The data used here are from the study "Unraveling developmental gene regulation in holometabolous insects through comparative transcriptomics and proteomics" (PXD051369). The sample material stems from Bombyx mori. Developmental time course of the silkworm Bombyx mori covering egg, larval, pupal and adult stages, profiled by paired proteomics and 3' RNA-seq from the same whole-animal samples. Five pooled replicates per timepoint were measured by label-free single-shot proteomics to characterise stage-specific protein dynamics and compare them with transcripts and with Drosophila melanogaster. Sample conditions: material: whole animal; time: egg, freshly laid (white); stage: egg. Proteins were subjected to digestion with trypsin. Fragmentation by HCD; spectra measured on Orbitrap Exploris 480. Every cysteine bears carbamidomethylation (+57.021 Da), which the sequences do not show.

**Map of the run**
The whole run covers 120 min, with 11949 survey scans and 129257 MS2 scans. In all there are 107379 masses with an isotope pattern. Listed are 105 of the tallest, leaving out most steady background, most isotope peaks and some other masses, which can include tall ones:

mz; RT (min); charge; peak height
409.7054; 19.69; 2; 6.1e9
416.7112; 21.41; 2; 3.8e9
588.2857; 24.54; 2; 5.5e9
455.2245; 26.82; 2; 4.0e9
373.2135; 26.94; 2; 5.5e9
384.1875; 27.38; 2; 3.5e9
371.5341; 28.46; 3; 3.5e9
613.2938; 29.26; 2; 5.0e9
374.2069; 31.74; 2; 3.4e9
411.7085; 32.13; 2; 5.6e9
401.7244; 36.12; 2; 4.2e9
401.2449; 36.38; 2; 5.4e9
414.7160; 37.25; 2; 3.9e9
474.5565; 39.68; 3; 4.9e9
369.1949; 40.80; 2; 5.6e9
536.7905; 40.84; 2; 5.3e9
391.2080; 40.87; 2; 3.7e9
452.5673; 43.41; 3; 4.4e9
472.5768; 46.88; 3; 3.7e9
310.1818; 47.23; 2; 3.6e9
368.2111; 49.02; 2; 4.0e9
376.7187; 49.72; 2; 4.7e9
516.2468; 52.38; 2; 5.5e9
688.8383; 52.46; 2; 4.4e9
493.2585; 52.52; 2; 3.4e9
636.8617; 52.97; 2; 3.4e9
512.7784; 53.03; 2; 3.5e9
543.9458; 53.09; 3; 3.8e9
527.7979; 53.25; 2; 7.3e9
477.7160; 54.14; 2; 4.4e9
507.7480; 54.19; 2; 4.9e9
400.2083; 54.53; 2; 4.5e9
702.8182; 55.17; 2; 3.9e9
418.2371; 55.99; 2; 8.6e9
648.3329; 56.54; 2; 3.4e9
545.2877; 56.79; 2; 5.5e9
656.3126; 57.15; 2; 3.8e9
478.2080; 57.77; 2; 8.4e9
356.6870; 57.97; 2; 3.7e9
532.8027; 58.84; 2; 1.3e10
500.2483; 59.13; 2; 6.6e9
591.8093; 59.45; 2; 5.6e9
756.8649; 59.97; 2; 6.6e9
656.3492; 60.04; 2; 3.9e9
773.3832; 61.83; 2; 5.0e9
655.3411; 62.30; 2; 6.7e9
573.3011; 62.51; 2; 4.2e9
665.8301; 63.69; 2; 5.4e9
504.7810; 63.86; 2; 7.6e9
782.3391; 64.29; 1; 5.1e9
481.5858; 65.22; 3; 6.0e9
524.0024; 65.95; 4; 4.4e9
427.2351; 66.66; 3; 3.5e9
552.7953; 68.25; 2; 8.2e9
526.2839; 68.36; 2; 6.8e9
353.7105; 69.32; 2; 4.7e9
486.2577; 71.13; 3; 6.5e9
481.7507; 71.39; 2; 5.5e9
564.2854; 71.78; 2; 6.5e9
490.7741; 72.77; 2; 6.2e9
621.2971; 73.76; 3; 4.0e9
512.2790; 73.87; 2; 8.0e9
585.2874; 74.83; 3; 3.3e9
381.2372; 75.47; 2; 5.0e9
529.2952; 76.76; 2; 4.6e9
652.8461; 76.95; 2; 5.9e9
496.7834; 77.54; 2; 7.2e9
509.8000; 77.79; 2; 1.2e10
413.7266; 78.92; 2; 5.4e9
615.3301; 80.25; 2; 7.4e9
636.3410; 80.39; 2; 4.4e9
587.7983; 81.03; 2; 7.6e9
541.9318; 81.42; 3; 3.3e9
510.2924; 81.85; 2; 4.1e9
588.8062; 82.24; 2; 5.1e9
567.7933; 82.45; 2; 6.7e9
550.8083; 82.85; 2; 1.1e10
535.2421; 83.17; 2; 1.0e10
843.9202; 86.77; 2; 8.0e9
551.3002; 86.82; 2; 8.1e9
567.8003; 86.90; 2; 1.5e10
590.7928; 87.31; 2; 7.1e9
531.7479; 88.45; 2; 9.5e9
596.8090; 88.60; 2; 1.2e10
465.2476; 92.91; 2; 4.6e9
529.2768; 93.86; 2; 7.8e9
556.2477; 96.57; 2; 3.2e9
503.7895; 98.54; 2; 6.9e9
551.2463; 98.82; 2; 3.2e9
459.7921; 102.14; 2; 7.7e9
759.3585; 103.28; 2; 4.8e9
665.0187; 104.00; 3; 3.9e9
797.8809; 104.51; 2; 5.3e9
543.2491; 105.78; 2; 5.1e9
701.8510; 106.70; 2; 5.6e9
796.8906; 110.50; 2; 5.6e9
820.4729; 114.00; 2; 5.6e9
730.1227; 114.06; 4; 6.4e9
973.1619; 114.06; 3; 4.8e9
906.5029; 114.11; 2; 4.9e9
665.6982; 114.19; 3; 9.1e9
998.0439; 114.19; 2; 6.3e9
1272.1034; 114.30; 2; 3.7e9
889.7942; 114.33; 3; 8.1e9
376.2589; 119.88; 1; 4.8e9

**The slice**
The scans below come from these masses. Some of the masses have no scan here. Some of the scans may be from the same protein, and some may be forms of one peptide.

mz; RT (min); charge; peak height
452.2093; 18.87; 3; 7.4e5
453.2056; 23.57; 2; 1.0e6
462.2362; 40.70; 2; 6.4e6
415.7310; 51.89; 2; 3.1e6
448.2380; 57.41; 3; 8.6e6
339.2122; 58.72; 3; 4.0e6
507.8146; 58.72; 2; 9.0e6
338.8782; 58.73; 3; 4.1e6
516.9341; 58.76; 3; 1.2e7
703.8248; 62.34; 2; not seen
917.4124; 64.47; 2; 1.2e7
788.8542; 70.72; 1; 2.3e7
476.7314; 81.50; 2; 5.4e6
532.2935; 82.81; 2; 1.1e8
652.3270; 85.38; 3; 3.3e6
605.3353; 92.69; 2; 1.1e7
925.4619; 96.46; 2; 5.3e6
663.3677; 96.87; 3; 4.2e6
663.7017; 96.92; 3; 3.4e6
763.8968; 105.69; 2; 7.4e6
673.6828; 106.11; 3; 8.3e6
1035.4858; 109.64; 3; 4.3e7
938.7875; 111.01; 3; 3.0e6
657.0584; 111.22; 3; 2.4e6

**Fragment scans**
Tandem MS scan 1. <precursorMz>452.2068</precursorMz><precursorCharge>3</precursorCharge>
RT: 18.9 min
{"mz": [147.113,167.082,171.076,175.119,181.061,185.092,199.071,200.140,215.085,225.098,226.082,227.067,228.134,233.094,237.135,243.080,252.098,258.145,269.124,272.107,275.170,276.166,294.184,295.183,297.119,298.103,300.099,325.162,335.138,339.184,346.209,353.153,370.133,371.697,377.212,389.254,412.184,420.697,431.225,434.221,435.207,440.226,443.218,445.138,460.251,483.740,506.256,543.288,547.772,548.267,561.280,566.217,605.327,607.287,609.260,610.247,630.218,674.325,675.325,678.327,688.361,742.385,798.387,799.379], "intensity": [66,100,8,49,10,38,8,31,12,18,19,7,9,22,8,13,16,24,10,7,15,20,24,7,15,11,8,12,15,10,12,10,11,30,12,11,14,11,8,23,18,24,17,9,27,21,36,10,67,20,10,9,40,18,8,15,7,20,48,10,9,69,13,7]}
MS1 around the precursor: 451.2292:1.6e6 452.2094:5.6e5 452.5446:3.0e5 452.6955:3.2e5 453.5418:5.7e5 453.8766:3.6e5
Suggested sequence: EMGASHHVETTR [90%]
Source protein: HIG1 domain-containing protein (101746217, A0A8R1WRG4)
Fragment matches: 742.385 -> y6; 547.772 -> y10++; 175.119 -> y1; 605.327 -> y5; 506.256 -> y4; 371.697 -> y6++; 440.226 -> y7++; 233.094 -> a2; 483.740 -> y8++; 276.166 -> y2; 243.080 -> b2-H2O; 377.212 -> y3; 300.099 -> b3-H2O; 431.225 -> y7-H2O++

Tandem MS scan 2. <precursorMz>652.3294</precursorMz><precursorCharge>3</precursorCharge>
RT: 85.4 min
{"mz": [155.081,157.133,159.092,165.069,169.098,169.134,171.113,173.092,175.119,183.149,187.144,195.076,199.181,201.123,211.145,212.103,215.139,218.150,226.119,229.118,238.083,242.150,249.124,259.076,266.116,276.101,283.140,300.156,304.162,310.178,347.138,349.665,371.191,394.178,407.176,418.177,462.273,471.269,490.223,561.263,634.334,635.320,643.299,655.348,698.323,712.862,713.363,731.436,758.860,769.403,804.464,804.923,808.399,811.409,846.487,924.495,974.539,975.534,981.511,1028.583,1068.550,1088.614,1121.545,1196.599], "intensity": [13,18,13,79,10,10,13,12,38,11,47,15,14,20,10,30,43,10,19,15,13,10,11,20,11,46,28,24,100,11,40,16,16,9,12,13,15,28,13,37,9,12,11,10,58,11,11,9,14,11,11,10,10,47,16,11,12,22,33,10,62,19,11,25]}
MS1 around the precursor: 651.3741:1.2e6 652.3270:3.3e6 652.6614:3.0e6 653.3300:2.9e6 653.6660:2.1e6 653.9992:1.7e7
Suggested sequence: M(ox)QAALDLQSGILHAADER [99%]
Source protein: PCI domain-containing protein (101735320, A0A8R2G7Z2)
Fragment matches: 304.162 -> y2; 1068.550 -> y10; 698.323 -> y6; 811.409 -> y7; 276.101 -> b2; 347.138 -> b3; 175.119 -> y1; 561.263 -> y5; 981.511 -> y9; 212.103 -> b2-CH4SO; 283.140 -> b3-CH4SO; 1196.599 -> y11; 300.156 -> ALD internal; 259.076 -> b2-NH3; 201.123 -> LD-CO internal; 371.191 -> AALD internal; 349.665 -> y6++; 229.118 -> LD internal; 171.113 -> GI internal; 490.223 -> y4; 418.177 -> b4; 713.363 -> y13++ M+1; 769.403 -> y14++; 712.862 -> y13++; 924.495 -> y8; 804.923 -> y15++; 242.150 -> LQ internal; 655.348 -> y12++

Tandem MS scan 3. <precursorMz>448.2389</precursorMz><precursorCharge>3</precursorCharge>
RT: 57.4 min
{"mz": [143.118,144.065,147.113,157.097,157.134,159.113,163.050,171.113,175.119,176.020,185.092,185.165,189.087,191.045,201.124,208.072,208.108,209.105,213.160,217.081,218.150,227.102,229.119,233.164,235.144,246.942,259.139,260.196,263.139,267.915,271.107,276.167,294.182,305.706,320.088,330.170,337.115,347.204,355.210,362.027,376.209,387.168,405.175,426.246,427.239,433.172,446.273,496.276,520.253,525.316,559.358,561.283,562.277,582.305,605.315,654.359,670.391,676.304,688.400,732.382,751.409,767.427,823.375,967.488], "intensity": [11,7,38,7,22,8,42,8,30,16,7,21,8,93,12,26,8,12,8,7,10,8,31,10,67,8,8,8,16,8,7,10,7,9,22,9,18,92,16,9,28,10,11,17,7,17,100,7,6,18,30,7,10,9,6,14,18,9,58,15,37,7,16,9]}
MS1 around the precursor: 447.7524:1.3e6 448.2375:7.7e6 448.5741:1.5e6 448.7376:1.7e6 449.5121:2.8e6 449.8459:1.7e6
Suggested sequence: YVLDTPEVAHAK [99%]
Source protein: Putative cuticle protein (BmorCPH30, C0H6I7)
Fragment matches: 235.144 -> a2; 147.113 -> y1; 751.409 -> y7; 376.209 -> y7++; 525.316 -> y5; 426.246 -> y4; 263.139 -> b2; 355.210 -> y3; 654.359 -> y6; 201.124 -> y2-NH3; 218.150 -> y2; 967.488 -> y9

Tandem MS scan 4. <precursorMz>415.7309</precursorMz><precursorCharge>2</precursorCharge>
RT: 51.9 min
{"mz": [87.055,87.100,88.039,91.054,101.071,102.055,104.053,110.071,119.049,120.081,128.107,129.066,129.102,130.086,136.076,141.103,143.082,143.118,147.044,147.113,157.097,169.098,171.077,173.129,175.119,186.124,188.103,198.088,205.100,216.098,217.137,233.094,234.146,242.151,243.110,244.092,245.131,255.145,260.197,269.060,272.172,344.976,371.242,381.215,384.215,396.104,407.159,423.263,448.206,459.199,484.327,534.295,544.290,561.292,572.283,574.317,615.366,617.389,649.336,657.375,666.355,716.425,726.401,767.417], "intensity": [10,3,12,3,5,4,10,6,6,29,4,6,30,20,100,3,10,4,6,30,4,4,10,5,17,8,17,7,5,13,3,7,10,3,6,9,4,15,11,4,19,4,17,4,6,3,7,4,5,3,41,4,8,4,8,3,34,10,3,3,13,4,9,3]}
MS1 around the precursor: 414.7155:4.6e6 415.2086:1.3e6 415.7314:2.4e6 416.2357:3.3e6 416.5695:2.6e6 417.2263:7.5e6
Suggested sequence: NTMLVPR [99%]
Source protein: Polysaccharide biosynthesis domain-containing protein (A0A8R2R4C3)
Fragment matches: 484.327 -> y4; 615.366 -> y5; 272.172 -> y2; 188.103 -> a2; 175.119 -> y1; 371.242 -> y3; 255.145 -> y2-NH3; 216.098 -> b2; 87.055 -> a1; 104.053 -> imm. M; 198.088 -> b2-H2O

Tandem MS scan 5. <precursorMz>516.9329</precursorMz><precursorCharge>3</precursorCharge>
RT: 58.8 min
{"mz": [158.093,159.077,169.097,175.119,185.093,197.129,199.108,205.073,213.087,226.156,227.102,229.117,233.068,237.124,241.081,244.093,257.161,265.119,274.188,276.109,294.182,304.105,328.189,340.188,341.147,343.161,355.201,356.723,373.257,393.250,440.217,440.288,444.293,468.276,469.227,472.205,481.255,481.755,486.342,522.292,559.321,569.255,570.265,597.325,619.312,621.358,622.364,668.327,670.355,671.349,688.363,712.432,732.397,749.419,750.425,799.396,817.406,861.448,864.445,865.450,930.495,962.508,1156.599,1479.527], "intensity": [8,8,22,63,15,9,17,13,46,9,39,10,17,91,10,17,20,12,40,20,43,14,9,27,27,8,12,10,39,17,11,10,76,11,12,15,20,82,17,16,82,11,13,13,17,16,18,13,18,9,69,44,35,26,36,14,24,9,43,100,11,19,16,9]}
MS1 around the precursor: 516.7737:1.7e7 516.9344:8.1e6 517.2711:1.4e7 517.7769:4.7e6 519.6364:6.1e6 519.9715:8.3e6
Suggested sequence: TYKPELEEDAVVR [99%]
Source protein: PCI domain-containing protein (101735320, A0A8R2G7Z2)
Fragment matches: 237.124 -> a2; 559.321 -> y5; 444.293 -> y4; 688.363 -> y6; 175.119 -> y1; 274.188 -> y2; 373.257 -> y3; 227.102 -> PE internal; 732.397 -> b6; 340.188 -> PEL internal; 817.406 -> y7; 257.161 -> y2-NH3; 670.355 -> y6-H2O; 199.108 -> PE-CO internal; 619.312 -> b5; 1156.599 -> y10; 799.396 -> y7-H2O; 265.119 -> b2; 355.201 -> KPE internal; 930.495 -> y8; 226.156 -> KP internal; 861.448 -> b7; 671.349 -> y6-NH3; 158.093 -> y1-NH3
Probable co-eluting peptide: APDQVEVFK (2+), giving 169.097 -> b2; 294.182 -> y2; 393.250 -> y3; 522.292 -> y4; 621.358 -> y5; 749.419 -> y6; 864.445 -> y7

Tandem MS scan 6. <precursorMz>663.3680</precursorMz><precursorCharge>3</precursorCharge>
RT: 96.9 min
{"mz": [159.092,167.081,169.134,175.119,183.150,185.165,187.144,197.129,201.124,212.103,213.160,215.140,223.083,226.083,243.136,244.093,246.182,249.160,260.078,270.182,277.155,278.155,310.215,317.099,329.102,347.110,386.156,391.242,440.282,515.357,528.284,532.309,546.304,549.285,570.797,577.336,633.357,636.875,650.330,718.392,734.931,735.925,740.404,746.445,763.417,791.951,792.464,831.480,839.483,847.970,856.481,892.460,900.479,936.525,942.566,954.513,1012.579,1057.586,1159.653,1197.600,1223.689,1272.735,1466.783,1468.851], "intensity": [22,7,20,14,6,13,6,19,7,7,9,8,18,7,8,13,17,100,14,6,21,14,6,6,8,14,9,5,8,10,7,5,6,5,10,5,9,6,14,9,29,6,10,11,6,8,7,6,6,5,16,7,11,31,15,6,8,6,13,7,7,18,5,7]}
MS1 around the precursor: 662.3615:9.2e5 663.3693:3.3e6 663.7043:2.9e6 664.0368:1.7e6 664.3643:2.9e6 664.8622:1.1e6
Suggested sequence: YIENPVLFERPDVGLVK [99%]
Source protein: Tubulin--tyrosine ligase-like protein 12 SET-like domain-containing protein (A0A8R2M7X0)
Fragment matches: 249.160 -> a2; 734.931 -> y13++; 277.155 -> b2; 1272.735 -> y11; 246.182 -> y2; 856.481 -> y15++; 1159.653 -> y10; 515.357 -> y5; 1012.579 -> y9; 791.951 -> y14++; 1468.851 -> y13; 546.304 -> LFER internal; 270.182 -> VGL internal; 310.215 -> PVL internal; 636.875 -> y11++; 847.970 -> y15-NH3++

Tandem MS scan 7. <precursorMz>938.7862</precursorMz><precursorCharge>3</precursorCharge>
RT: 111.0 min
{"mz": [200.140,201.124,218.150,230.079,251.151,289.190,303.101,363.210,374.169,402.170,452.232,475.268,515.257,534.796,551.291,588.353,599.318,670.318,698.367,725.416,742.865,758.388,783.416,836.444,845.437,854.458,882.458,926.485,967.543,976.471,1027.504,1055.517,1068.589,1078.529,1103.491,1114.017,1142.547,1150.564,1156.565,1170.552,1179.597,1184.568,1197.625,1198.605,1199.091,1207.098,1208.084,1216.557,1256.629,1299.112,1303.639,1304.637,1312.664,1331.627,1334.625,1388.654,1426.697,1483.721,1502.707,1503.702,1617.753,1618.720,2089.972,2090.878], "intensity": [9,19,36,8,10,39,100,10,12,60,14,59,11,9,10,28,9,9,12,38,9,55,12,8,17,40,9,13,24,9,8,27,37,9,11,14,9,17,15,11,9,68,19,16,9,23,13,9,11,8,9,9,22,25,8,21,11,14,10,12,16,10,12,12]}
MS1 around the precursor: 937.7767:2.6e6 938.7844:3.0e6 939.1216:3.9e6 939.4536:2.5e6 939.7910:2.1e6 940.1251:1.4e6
Suggested sequence: (ac)-MEVLSRPAEEFGNDETLEHLWAAK [99%]
Source protein: Polysaccharide biosynthesis domain-containing protein (A0A8R2R4C3)
Fragment matches: 303.101 -> b2; 1184.568 -> b10; 402.170 -> b3; 475.268 -> y4; 758.388 -> b6; 854.458 -> y7; 289.190 -> y3; 725.416 -> y6; 1068.589 -> y9; 218.150 -> y2; 588.353 -> y5; 1055.517 -> b9; 1331.627 -> b11; 967.543 -> y8; 1207.098 -> y21++; 1312.664 -> y11; 1388.654 -> b12; 201.124 -> y2-NH3; 1197.625 -> y10; 1150.564 -> y20++; 1617.753 -> b14; 1198.605 -> y21-NH3++; 1156.565 -> a10; 1114.017 -> b19++; 1483.721 -> y13; 926.485 -> b8; 374.169 -> a3; 2089.972 -> b18; 1503.702 -> b13 M+1; 1170.552 -> b20++; 1256.629 -> y22++; 515.257 -> b4; 1426.697 -> y12; 251.151 -> HL internal; 1502.707 -> b13; 363.210 -> y6++; 1304.637 -> a11 M+1; 1179.597 -> y10-H2O; 200.140 -> y2-H2O; 599.318 -> y10++; 1303.639 -> a11; 534.796 -> y9++; 1299.112 -> b22++; 836.444 -> y7-H2O; 1334.625 -> b23++; 230.079 -> ND internal

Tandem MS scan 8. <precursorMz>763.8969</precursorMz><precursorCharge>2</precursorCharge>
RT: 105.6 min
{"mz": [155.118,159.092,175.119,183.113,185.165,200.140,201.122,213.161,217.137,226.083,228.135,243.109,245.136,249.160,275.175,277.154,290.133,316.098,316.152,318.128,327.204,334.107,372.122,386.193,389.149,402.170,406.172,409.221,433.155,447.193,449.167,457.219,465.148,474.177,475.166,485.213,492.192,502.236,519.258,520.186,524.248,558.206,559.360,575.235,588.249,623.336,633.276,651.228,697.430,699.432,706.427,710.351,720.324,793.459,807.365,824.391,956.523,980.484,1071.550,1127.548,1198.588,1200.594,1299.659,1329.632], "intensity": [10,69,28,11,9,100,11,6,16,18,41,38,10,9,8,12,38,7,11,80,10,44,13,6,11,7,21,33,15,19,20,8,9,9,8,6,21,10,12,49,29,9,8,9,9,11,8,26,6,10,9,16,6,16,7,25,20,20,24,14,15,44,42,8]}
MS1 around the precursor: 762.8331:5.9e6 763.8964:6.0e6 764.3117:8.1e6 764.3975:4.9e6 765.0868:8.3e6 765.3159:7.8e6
Suggested sequence: NIVEDYSFGTLLR [99%]
Source protein: Polysaccharide biosynthesis domain-containing protein (A0A8R2R4C3)
Fragment matches: 200.140 -> a2; 1200.594 -> y10; 1299.659 -> y11; 228.135 -> b2; 175.119 -> y1; 1071.550 -> y9; 956.523 -> y8; 793.459 -> y7; 327.204 -> b3; 706.427 -> y6; 559.360 -> y5

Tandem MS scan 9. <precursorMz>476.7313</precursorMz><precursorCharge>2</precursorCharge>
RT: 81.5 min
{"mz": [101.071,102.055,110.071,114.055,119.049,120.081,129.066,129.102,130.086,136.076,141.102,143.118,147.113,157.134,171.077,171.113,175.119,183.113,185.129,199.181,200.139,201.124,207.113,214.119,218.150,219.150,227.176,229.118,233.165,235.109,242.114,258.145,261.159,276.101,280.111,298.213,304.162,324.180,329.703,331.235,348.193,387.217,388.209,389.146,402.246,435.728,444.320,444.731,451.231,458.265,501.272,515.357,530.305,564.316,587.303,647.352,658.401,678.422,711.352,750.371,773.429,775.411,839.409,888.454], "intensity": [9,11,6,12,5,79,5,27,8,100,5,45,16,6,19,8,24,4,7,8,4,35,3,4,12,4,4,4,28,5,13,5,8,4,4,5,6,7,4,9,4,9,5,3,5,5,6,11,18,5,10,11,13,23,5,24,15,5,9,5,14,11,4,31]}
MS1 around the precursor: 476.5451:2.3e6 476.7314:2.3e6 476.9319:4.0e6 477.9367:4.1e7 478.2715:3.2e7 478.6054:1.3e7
Suggested sequence: (ac)-AGAM(ox)LFER [99%]
Source protein: PCI domain-containing protein (101735320, A0A8R2G7Z2)
Fragment matches: 120.081 -> imm. F; 175.119 -> y1; 647.352 -> y5-CH4SO; 564.316 -> y4; 171.077 -> b2; 451.231 -> y3; 242.114 -> b3; 114.055 -> b1; 102.055 -> imm. E; 775.411 -> y7-CH4SO; 444.731 -> precursor-CH4SO++; 711.352 -> y5; 304.162 -> y2; 214.119 -> a3; 839.409 -> y7; 276.101 -> GAM(ox) internal; 389.146 -> b4

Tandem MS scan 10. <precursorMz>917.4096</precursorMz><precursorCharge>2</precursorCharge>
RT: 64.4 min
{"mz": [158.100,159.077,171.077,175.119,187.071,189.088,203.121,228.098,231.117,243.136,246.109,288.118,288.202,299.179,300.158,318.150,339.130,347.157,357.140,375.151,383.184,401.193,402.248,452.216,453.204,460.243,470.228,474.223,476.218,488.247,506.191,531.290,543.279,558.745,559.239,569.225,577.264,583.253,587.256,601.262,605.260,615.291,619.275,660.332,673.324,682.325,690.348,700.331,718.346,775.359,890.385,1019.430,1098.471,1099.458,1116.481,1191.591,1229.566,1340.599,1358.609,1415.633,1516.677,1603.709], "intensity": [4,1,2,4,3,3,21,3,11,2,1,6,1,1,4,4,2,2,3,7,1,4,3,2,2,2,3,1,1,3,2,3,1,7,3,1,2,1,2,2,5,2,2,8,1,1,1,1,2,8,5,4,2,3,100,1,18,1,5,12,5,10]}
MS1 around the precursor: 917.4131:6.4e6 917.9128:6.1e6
Suggested sequence: MVSTGELPEDDEENIR [99%]
Source protein: PCI domain-containing protein (101735320, A0A8R2G7Z2)
Fragment matches: 1116.481 -> y9; 203.121 -> a2; 1229.566 -> y10; 1415.633 -> y12; 231.117 -> b2; 1603.709 -> y14; 775.359 -> y6; 660.332 -> y5; 375.151 -> STGE internal; 558.745 -> y9++; 288.118 -> TGE internal; 890.385 -> y7; 605.260 -> b6; 1358.609 -> y11; 1516.677 -> y13; 300.158 -> GEL internal; 175.119 -> y1; 318.150 -> b3; 1019.430 -> y8; 1099.458 -> y9-NH3; 402.248 -> y3; 531.290 -> y4; 228.098 -> STG-H2O internal; 187.071 -> GE internal; 189.088 -> ST internal; 577.264 -> a6; 171.077 -> ST-H2O internal; 587.256 -> b6-H2O; 718.346 -> b7; 615.291 -> y10++; 1098.471 -> y9-H2O; 243.136 -> EL internal; 159.077 -> TG internal; 690.348 -> a7; 1340.599 -> y11-H2O; 246.109 -> STG internal; 700.331 -> b7-H2O; 288.202 -> y2; 476.218 -> b5

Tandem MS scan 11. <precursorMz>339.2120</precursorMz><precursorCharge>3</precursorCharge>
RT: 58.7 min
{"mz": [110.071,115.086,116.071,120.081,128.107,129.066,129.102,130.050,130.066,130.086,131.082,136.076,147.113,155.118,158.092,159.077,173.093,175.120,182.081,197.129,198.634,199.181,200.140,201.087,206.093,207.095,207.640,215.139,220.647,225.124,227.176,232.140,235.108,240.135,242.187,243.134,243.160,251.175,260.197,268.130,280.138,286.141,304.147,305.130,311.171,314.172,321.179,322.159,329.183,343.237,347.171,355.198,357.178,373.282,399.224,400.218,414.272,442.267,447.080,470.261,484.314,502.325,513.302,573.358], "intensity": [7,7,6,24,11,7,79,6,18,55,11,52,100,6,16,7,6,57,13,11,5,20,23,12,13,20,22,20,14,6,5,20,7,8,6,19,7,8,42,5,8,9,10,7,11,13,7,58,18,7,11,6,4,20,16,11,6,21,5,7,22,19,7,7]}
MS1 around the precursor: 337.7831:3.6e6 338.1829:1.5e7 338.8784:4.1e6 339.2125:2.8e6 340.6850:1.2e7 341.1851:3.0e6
Suggested sequence: AKELAELIK picked at isotope +1 [99%]
Source protein: PCI domain-containing protein (101735320, A0A8R2G7Z2)
Fragment matches: 147.113 -> y1; 129.102 -> y1-H2O; 130.086 -> y1-NH3; 260.197 -> y2; 200.140 -> b2; 484.314 -> y4-H2O; 442.267 -> b4; 373.282 -> y3; 502.325 -> y4; 329.183 -> b3; 314.172 -> ELA internal; 311.171 -> b3-H2O; 513.302 -> b5; 573.358 -> y5; 414.272 -> a4; 242.187 -> y2-H2O

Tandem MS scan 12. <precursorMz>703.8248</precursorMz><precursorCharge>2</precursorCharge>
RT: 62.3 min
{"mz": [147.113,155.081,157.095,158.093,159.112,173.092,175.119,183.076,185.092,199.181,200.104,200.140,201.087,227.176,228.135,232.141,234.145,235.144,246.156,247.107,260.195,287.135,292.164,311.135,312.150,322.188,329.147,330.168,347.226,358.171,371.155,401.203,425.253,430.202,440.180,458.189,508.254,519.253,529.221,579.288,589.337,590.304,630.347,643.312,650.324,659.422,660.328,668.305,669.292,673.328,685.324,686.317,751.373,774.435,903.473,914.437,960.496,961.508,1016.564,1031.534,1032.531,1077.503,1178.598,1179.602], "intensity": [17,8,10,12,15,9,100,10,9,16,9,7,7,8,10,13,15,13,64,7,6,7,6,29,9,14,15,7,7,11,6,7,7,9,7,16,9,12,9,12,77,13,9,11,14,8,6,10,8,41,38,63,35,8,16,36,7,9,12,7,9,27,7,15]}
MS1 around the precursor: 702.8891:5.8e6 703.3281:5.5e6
Suggested sequence: EAQYYTAAGEFR picked at isotope +1 [99%]
Source protein: Dolichyl-diphosphooligosaccharide--protein glycosyltransferase subunit STT3A (101737095, A0A8R2AGQ2)
Fragment matches: 175.119 -> y1; 914.437 -> y8; 751.373 -> y7; 311.135 -> b3-H2O; 1077.503 -> y9; 329.147 -> b3; 322.188 -> y2; 650.324 -> y6; 579.288 -> y5; 158.093 -> y1-NH3; 183.076 -> b2-H2O; 508.254 -> y4; 173.092 -> a2; 200.104 -> AAG internal; 201.087 -> b2

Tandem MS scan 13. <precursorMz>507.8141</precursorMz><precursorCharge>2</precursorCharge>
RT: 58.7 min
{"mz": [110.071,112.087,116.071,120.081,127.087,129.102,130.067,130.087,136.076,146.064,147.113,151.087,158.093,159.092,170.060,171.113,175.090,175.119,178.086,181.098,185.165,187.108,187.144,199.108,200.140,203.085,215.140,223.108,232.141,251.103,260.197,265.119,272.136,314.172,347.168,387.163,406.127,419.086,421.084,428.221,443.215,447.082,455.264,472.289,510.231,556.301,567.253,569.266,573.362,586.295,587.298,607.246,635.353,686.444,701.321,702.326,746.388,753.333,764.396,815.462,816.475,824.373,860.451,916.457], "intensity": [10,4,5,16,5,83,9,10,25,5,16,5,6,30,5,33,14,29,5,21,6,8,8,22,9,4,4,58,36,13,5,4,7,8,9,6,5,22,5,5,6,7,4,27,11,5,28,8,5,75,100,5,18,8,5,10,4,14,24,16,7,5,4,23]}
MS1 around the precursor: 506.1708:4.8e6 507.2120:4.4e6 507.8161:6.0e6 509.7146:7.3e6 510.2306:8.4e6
Suggested sequence: AKELAELIK [90%]
Source protein: PCI domain-containing protein (101735320, A0A8R2G7Z2)
Fragment matches: 129.102 -> y1-H2O; 147.113 -> y1; 130.087 -> y1-NH3; 200.140 -> b2; 686.444 -> y6; 260.197 -> y2; 573.362 -> y5

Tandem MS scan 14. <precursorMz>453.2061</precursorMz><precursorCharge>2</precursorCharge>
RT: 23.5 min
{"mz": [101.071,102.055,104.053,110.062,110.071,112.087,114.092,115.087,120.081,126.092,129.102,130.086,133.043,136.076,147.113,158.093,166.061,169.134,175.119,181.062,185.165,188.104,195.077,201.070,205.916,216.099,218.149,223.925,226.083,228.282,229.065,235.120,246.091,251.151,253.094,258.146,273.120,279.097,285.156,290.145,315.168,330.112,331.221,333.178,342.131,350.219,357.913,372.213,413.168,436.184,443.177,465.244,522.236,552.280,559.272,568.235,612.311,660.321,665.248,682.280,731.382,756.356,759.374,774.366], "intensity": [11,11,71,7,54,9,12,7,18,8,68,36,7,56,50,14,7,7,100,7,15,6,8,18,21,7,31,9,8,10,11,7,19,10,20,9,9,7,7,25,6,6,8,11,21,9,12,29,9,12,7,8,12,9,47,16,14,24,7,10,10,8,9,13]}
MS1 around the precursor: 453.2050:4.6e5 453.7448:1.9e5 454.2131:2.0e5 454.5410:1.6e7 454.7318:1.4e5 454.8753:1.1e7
Suggested sequence: MNTPEDAK [99%]
Source protein: Dolichyl-diphosphooligosaccharide--protein glycosyltransferase subunit STT3A (101737095, A0A8R2AGQ2)
Fragment matches: 104.053 -> imm. M; 129.102 -> y1-H2O; 147.113 -> y1; 559.272 -> y5; 130.086 -> y1-NH3; 218.149 -> y2; 660.321 -> y6; 342.131 -> PED internal; 246.091 -> b2; 774.366 -> y7; 102.055 -> imm. E; 333.178 -> y3; 229.065 -> b2-NH3; 413.168 -> PEDA internal; 756.356 -> y7-H2O; 443.177 -> TPED internal; 330.112 -> b3-NH3; 315.168 -> y3-H2O

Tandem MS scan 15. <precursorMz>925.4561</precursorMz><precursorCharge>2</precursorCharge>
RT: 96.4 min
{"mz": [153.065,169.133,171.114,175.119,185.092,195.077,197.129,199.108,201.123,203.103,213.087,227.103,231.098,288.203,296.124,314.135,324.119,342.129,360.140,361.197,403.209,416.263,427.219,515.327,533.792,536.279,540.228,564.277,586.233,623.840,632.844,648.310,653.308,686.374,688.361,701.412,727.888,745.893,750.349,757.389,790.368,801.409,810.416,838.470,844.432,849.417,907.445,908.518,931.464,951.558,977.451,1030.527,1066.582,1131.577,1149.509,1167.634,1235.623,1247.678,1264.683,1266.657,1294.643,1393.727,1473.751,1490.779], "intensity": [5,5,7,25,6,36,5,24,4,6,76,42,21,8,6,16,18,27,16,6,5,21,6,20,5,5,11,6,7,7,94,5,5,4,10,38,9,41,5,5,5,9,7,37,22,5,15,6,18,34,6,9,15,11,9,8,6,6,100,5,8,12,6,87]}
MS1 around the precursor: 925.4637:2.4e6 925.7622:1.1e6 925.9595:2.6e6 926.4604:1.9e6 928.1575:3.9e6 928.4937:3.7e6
Suggested sequence: (ac)-STEPEPTDLHWVQLR [99%]
Source protein: HIG1 domain-containing protein (101746217, A0A8R1WRG4)
Fragment matches: 1264.683 -> y10; 632.844 -> y10++; 1490.779 -> y12; 213.087 -> b2-H2O; 227.103 -> EP internal; 745.893 -> y12++; 701.412 -> y5; 838.470 -> y6; 951.558 -> y7; 342.129 -> b3-H2O; 175.119 -> y1; 199.108 -> PT internal; 416.263 -> y3; 231.098 -> b2; 515.327 -> y4; 360.140 -> b3; 314.135 -> PTD internal; 1066.582 -> y8; 1393.727 -> y11; 540.228 -> PEPTD internal; 688.361 -> y11-H2O++; 1149.509 -> b10; 801.409 -> y13-H2O++; 1167.634 -> y9; 288.203 -> y2; 586.233 -> b5; 171.114 -> PT-CO internal; 623.840 -> y10-H2O++; 810.416 -> y13++; 1473.751 -> y12-NH3; 203.103 -> a2; 296.124 -> PTD-H2O internal; 427.219 -> PTDL internal; 564.277 -> PTDLH internal; 533.792 -> y8++

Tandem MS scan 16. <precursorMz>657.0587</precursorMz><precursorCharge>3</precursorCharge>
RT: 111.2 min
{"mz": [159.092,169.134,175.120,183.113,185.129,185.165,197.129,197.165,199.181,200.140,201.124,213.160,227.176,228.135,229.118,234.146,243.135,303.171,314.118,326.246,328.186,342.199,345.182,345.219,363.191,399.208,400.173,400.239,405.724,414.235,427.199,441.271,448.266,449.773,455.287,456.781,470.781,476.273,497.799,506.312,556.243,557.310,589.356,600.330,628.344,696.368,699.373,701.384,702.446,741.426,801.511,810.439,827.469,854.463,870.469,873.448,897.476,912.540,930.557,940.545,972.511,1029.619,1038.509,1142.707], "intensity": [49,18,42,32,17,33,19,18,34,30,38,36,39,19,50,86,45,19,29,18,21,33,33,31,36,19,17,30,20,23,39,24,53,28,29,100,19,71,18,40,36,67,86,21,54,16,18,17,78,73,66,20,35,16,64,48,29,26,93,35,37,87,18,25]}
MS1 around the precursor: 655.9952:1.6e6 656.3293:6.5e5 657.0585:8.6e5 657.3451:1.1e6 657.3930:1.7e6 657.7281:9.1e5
Suggested sequence: KLDDKNLLVEVLLLESK [99%]
Source protein: PCI domain-containing protein (101735320, A0A8R2G7Z2)
Fragment matches: 456.781 -> y8-H2O++; 930.557 -> y8; 1029.619 -> y9; 589.356 -> y5; 234.146 -> y2; 702.446 -> y6; 476.273 -> y4; 801.511 -> y7; 229.118 -> LD internal; 243.135 -> LE internal; 506.312 -> y9-H2O++; 227.176 -> LL internal; 201.124 -> LD-CO internal; 213.160 -> LV internal; 363.191 -> y3; 940.545 -> b8; 827.469 -> b7; 199.181 -> LL-CO internal; 185.165 -> LV-CO internal; 345.182 -> y3-H2O; 200.140 -> NL-CO internal; 455.287 -> LLVE internal; 912.540 -> y8-H2O; 1142.707 -> y10; 441.271 -> LVEV internal; 414.235 -> b7++; 328.186 -> VEV internal; 600.330 -> b5; 405.724 -> b7-NH3++; 810.439 -> b7-NH3; 470.781 -> b8++; 228.135 -> NL internal; 326.246 -> LLV internal; 696.368 -> b6-H2O

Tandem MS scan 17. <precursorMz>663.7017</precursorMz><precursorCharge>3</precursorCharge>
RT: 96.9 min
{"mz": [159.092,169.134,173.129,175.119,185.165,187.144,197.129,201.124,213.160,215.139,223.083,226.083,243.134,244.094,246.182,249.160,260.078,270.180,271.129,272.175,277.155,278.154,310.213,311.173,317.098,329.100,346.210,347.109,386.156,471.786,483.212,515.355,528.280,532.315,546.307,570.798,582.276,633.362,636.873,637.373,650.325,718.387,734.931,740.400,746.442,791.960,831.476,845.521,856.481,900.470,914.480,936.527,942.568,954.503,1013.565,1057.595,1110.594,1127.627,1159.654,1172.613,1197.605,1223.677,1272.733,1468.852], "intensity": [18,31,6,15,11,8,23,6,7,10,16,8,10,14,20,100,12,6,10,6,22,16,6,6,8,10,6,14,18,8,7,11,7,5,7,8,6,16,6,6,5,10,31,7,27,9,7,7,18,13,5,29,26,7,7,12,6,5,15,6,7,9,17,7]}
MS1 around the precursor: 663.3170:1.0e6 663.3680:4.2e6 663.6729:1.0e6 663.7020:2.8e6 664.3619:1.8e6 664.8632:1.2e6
Suggested sequence: YIENPVLFERPDVGLVK picked at isotope +1 [90%]
Source protein: Tubulin--tyrosine ligase-like protein 12 SET-like domain-containing protein (A0A8R2M7X0)
Fragment matches: 249.160 -> a2; 734.931 -> y13++; 277.155 -> b2; 246.182 -> y2; 856.481 -> y15++; 1272.733 -> y11; 1159.654 -> y10; 515.355 -> y5; 791.960 -> y14++; 1468.852 -> y13; 546.307 -> LFER internal; 270.180 -> VGL internal; 311.173 -> NPV internal; 310.213 -> PVL internal; 637.373 -> y11++ M+1; 636.873 -> y11++

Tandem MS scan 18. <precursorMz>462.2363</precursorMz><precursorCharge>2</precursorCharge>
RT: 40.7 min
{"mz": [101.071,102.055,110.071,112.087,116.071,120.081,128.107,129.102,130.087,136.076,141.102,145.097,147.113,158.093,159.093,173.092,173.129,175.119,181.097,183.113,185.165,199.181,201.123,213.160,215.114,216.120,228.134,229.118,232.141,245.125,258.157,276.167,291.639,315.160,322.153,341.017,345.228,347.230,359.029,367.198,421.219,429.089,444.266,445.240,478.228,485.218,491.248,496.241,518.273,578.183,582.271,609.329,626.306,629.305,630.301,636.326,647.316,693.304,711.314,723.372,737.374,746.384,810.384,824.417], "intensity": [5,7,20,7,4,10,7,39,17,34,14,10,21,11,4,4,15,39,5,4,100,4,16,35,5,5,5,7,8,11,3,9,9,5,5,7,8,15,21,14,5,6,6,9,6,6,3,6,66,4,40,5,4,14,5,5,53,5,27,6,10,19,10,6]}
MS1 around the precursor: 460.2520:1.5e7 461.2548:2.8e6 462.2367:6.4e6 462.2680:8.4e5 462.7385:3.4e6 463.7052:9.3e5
Suggested sequence: IVEPYM(ox)R [99%]
Source protein: PCI domain-containing protein (101735320, A0A8R2G7Z2)
Fragment matches: 185.165 -> a2; 518.273 -> y4-CH4SO; 647.316 -> y5-CH4SO; 582.271 -> y4; 175.119 -> y1; 213.160 -> b2; 136.076 -> imm. Y; 711.314 -> y5; 746.384 -> y6-CH4SO; 158.093 -> y1-NH3; 810.384 -> y6; 291.639 -> y4++; 112.087 -> imm. R-NH3; 102.055 -> imm. E; 485.218 -> y3; 322.153 -> y2; 421.219 -> y3-CH4SO; 693.304 -> y5-H2O; 258.157 -> y2-CH4SO

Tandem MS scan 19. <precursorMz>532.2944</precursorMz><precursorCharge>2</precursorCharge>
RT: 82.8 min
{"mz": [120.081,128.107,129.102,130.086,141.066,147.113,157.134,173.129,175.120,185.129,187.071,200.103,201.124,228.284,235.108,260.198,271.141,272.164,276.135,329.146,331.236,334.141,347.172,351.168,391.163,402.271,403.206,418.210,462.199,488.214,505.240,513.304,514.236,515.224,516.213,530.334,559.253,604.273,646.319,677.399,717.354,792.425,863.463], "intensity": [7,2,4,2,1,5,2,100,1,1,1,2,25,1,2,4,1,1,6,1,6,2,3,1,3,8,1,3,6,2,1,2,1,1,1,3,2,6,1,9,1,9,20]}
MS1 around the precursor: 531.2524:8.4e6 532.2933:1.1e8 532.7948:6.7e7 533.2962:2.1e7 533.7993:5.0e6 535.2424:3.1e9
Suggested sequence: SLADFQAALK [99%]
Source protein: PCI domain-containing protein (101735320, A0A8R2G7Z2)
Fragment matches: 173.129 -> a2; 201.124 -> b2; 863.463 -> y8; 677.399 -> y6; 792.425 -> y7; 402.271 -> y4; 120.081 -> imm. F; 331.236 -> y3; 276.135 -> FQ internal; 462.199 -> ADFQ internal; 147.113 -> y1; 260.198 -> y2; 129.102 -> y1-H2O; 347.172 -> FQA internal; 418.210 -> FQAA internal; 530.334 -> y5; 391.163 -> DFQ internal; 130.086 -> y1-NH3; 200.103 -> QA internal; 157.134 -> LA-CO internal; 513.304 -> y5-NH3; 334.141 -> ADF internal; 271.141 -> QAA internal; 272.164 -> b3; 185.129 -> LA internal; 187.071 -> AD internal

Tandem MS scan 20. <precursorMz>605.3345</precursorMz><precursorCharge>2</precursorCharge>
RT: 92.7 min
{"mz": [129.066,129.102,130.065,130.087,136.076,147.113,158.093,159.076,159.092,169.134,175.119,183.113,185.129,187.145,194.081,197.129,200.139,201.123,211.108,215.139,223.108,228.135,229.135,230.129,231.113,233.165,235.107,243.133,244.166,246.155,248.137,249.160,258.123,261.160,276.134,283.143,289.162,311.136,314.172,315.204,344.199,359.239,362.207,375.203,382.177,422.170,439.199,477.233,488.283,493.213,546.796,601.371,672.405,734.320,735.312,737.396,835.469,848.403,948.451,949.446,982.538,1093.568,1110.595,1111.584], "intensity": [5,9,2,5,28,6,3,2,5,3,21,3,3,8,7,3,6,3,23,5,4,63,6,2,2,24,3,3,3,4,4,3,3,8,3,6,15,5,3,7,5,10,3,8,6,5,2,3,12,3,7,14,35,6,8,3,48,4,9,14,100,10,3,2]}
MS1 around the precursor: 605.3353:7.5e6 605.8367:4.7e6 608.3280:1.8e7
Suggested sequence: VQFYAIEIAR [99%]
Source protein: Polysaccharide biosynthesis domain-containing protein (A0A8R2R4C3)
Fragment matches: 982.538 -> y8; 228.135 -> b2; 835.469 -> y7; 672.405 -> y6; 136.076 -> imm. Y; 211.108 -> b2-NH3; 175.119 -> y1; 601.371 -> y5; 488.283 -> y4; 359.239 -> y3; 1093.568 -> y9-NH3; 375.203 -> b3; 546.796 -> y9-H2O++; 382.177 -> FYA internal; 200.139 -> a2; 215.139 -> IE-CO internal; 246.155 -> y2; 158.093 -> y1-NH3; 235.107 -> YA internal; 276.134 -> QF internal; 314.172 -> AIE internal; 185.129 -> AI internal; 477.233 -> YAIE internal; 243.133 -> IE internal; 1110.595 -> y9; 439.199 -> QFY internal

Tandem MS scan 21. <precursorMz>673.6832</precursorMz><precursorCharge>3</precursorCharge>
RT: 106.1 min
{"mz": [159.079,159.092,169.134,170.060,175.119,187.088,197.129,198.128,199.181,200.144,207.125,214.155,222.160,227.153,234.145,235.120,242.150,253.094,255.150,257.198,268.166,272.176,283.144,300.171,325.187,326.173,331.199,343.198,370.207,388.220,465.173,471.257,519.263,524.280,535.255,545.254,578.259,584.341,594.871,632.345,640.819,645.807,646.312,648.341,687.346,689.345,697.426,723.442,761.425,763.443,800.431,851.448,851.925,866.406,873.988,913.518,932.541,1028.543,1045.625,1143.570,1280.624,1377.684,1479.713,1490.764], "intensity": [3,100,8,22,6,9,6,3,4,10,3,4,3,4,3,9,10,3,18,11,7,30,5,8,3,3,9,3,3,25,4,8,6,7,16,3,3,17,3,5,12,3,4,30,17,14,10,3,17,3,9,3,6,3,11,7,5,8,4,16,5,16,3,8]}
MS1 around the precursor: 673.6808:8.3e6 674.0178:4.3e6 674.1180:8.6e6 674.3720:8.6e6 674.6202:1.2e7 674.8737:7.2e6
Suggested sequence: WLQLTPHDDLIYTTFR [99%]
Source protein: Polysaccharide biosynthesis domain-containing protein (A0A8R2R4C3)
Fragment matches: 159.092 -> imm. W; 272.176 -> a2; 687.346 -> y5; 1143.570 -> y9; 1377.684 -> y11; 689.345 -> y11++; 640.819 -> y10++; 242.150 -> LQ internal; 800.431 -> y6; 235.120 -> PH internal; 1028.543 -> y8; 300.171 -> b2; 524.280 -> y4; 913.518 -> y7; 851.925 -> y14-NH3++; 175.119 -> y1; 1280.624 -> y10; 465.173 -> PHDD internal; 214.155 -> LQ-CO internal; 545.254 -> b9-NH3++; 325.187 -> QLT-H2O internal; 343.198 -> QLT internal; 253.094 -> HD internal; 207.125 -> PH-CO internal; 578.259 -> PHDDL internal
Probable co-eluting peptide: KKPVALLMHGLLGSADDWLLM(ox)GPSK (4+), giving 234.145 -> y2; 257.198 -> b2; 331.199 -> y3; 388.220 -> y4; 535.255 -> y5; 648.341 -> y6; 761.425 -> y7

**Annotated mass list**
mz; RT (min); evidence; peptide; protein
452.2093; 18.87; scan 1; EMGASHHVETTR; HIG1 domain-containing protein (A0A8R1WRG4)
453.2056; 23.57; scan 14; MNTPEDAK; Dolichyl-diphosphooligosaccharide--protein glycosyltransferase subunit STT3A (A0A8R2AGQ2)
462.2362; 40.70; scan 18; IVEPYM(ox)R; PCI domain-containing protein (A0A8R2G7Z2)
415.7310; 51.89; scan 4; NTMLVPR; Polysaccharide biosynthesis domain-containing protein (A0A8R2R4C3)
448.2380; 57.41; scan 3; YVLDTPEVAHAK; BmorCPH30
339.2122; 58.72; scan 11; AKELAELIK picked at isotope +1; PCI domain-containing protein (A0A8R2G7Z2)
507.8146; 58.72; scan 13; AKELAELIK; PCI domain-containing protein (A0A8R2G7Z2)
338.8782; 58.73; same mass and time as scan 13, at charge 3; AKELAELIK; PCI domain-containing protein (A0A8R2G7Z2)
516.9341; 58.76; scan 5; TYKPELEEDAVVR; PCI domain-containing protein (A0A8R2G7Z2)
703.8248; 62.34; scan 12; EAQYYTAAGEFR picked at isotope +1; Dolichyl-diphosphooligosaccharide--protein glycosyltransferase subunit STT3A (A0A8R2AGQ2)
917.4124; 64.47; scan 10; MVSTGELPEDDEENIR; PCI domain-containing protein (A0A8R2G7Z2)
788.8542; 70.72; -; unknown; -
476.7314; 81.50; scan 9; (ac)-AGAM(ox)LFER; PCI domain-containing protein (A0A8R2G7Z2)
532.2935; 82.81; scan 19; SLADFQAALK; PCI domain-containing protein (A0A8R2G7Z2)
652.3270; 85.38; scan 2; M(ox)QAALDLQSGILHAADER; PCI domain-containing protein (A0A8R2G7Z2)
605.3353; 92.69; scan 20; VQFYAIEIAR; Polysaccharide biosynthesis domain-containing protein (A0A8R2R4C3)
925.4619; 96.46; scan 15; (ac)-STEPEPTDLHWVQLR; HIG1 domain-containing protein (A0A8R1WRG4)
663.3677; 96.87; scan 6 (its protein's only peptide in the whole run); YIENPVLFERPDVGLVK; Tubulin--tyrosine ligase-like protein 12 SET-like domain-containing protein (A0A8R2M7X0) (rests on one peptide)
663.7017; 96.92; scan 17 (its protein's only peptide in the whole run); YIENPVLFERPDVGLVK picked at isotope +1; Tubulin--tyrosine ligase-like protein 12 SET-like domain-containing protein (A0A8R2M7X0) (rests on one peptide)
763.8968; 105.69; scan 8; NIVEDYSFGTLLR; Polysaccharide biosynthesis domain-containing protein (A0A8R2R4C3)
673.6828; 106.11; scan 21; WLQLTPHDDLIYTTFR; Polysaccharide biosynthesis domain-containing protein (A0A8R2R4C3)
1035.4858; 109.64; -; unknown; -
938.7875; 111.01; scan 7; (ac)-MEVLSRPAEEFGNDETLEHLWAAK; Polysaccharide biosynthesis domain-containing protein (A0A8R2R4C3)
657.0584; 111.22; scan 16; KLDDKNLLVEVLLLESK; PCI domain-containing protein (A0A8R2G7Z2)

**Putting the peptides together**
- Scans 1 and 15: 2 peptides of HIG1 domain-containing protein (101746217, A0A8R1WRG4). These scans cover residues 2-16 and 18-29 of its 99 residues.
- Scans 2, 5, 9, 10, 11, 13, 16, 18 and 19: 8 peptides of PCI domain-containing protein (101735320, A0A8R2G7Z2). These scans cover residues 2-9, 28-43, 62-70, 158-174, 205-222, 297-319 and 337-343 of its 421 residues.
- Scans 4, 7, 8, 20 and 21: 5 peptides of Polysaccharide biosynthesis domain-containing protein (A0A8R2R4C3). These scans cover residues 1-24, 43-58, 92-104 and 115-131 of its 162 residues.
- Scans 12 and 14: 2 peptides of Dolichyl-diphosphooligosaccharide--protein glycosyltransferase subunit STT3A (101737095, A0A8R2AGQ2). These scans cover residues 519-526 and 619-630 of its 707 residues.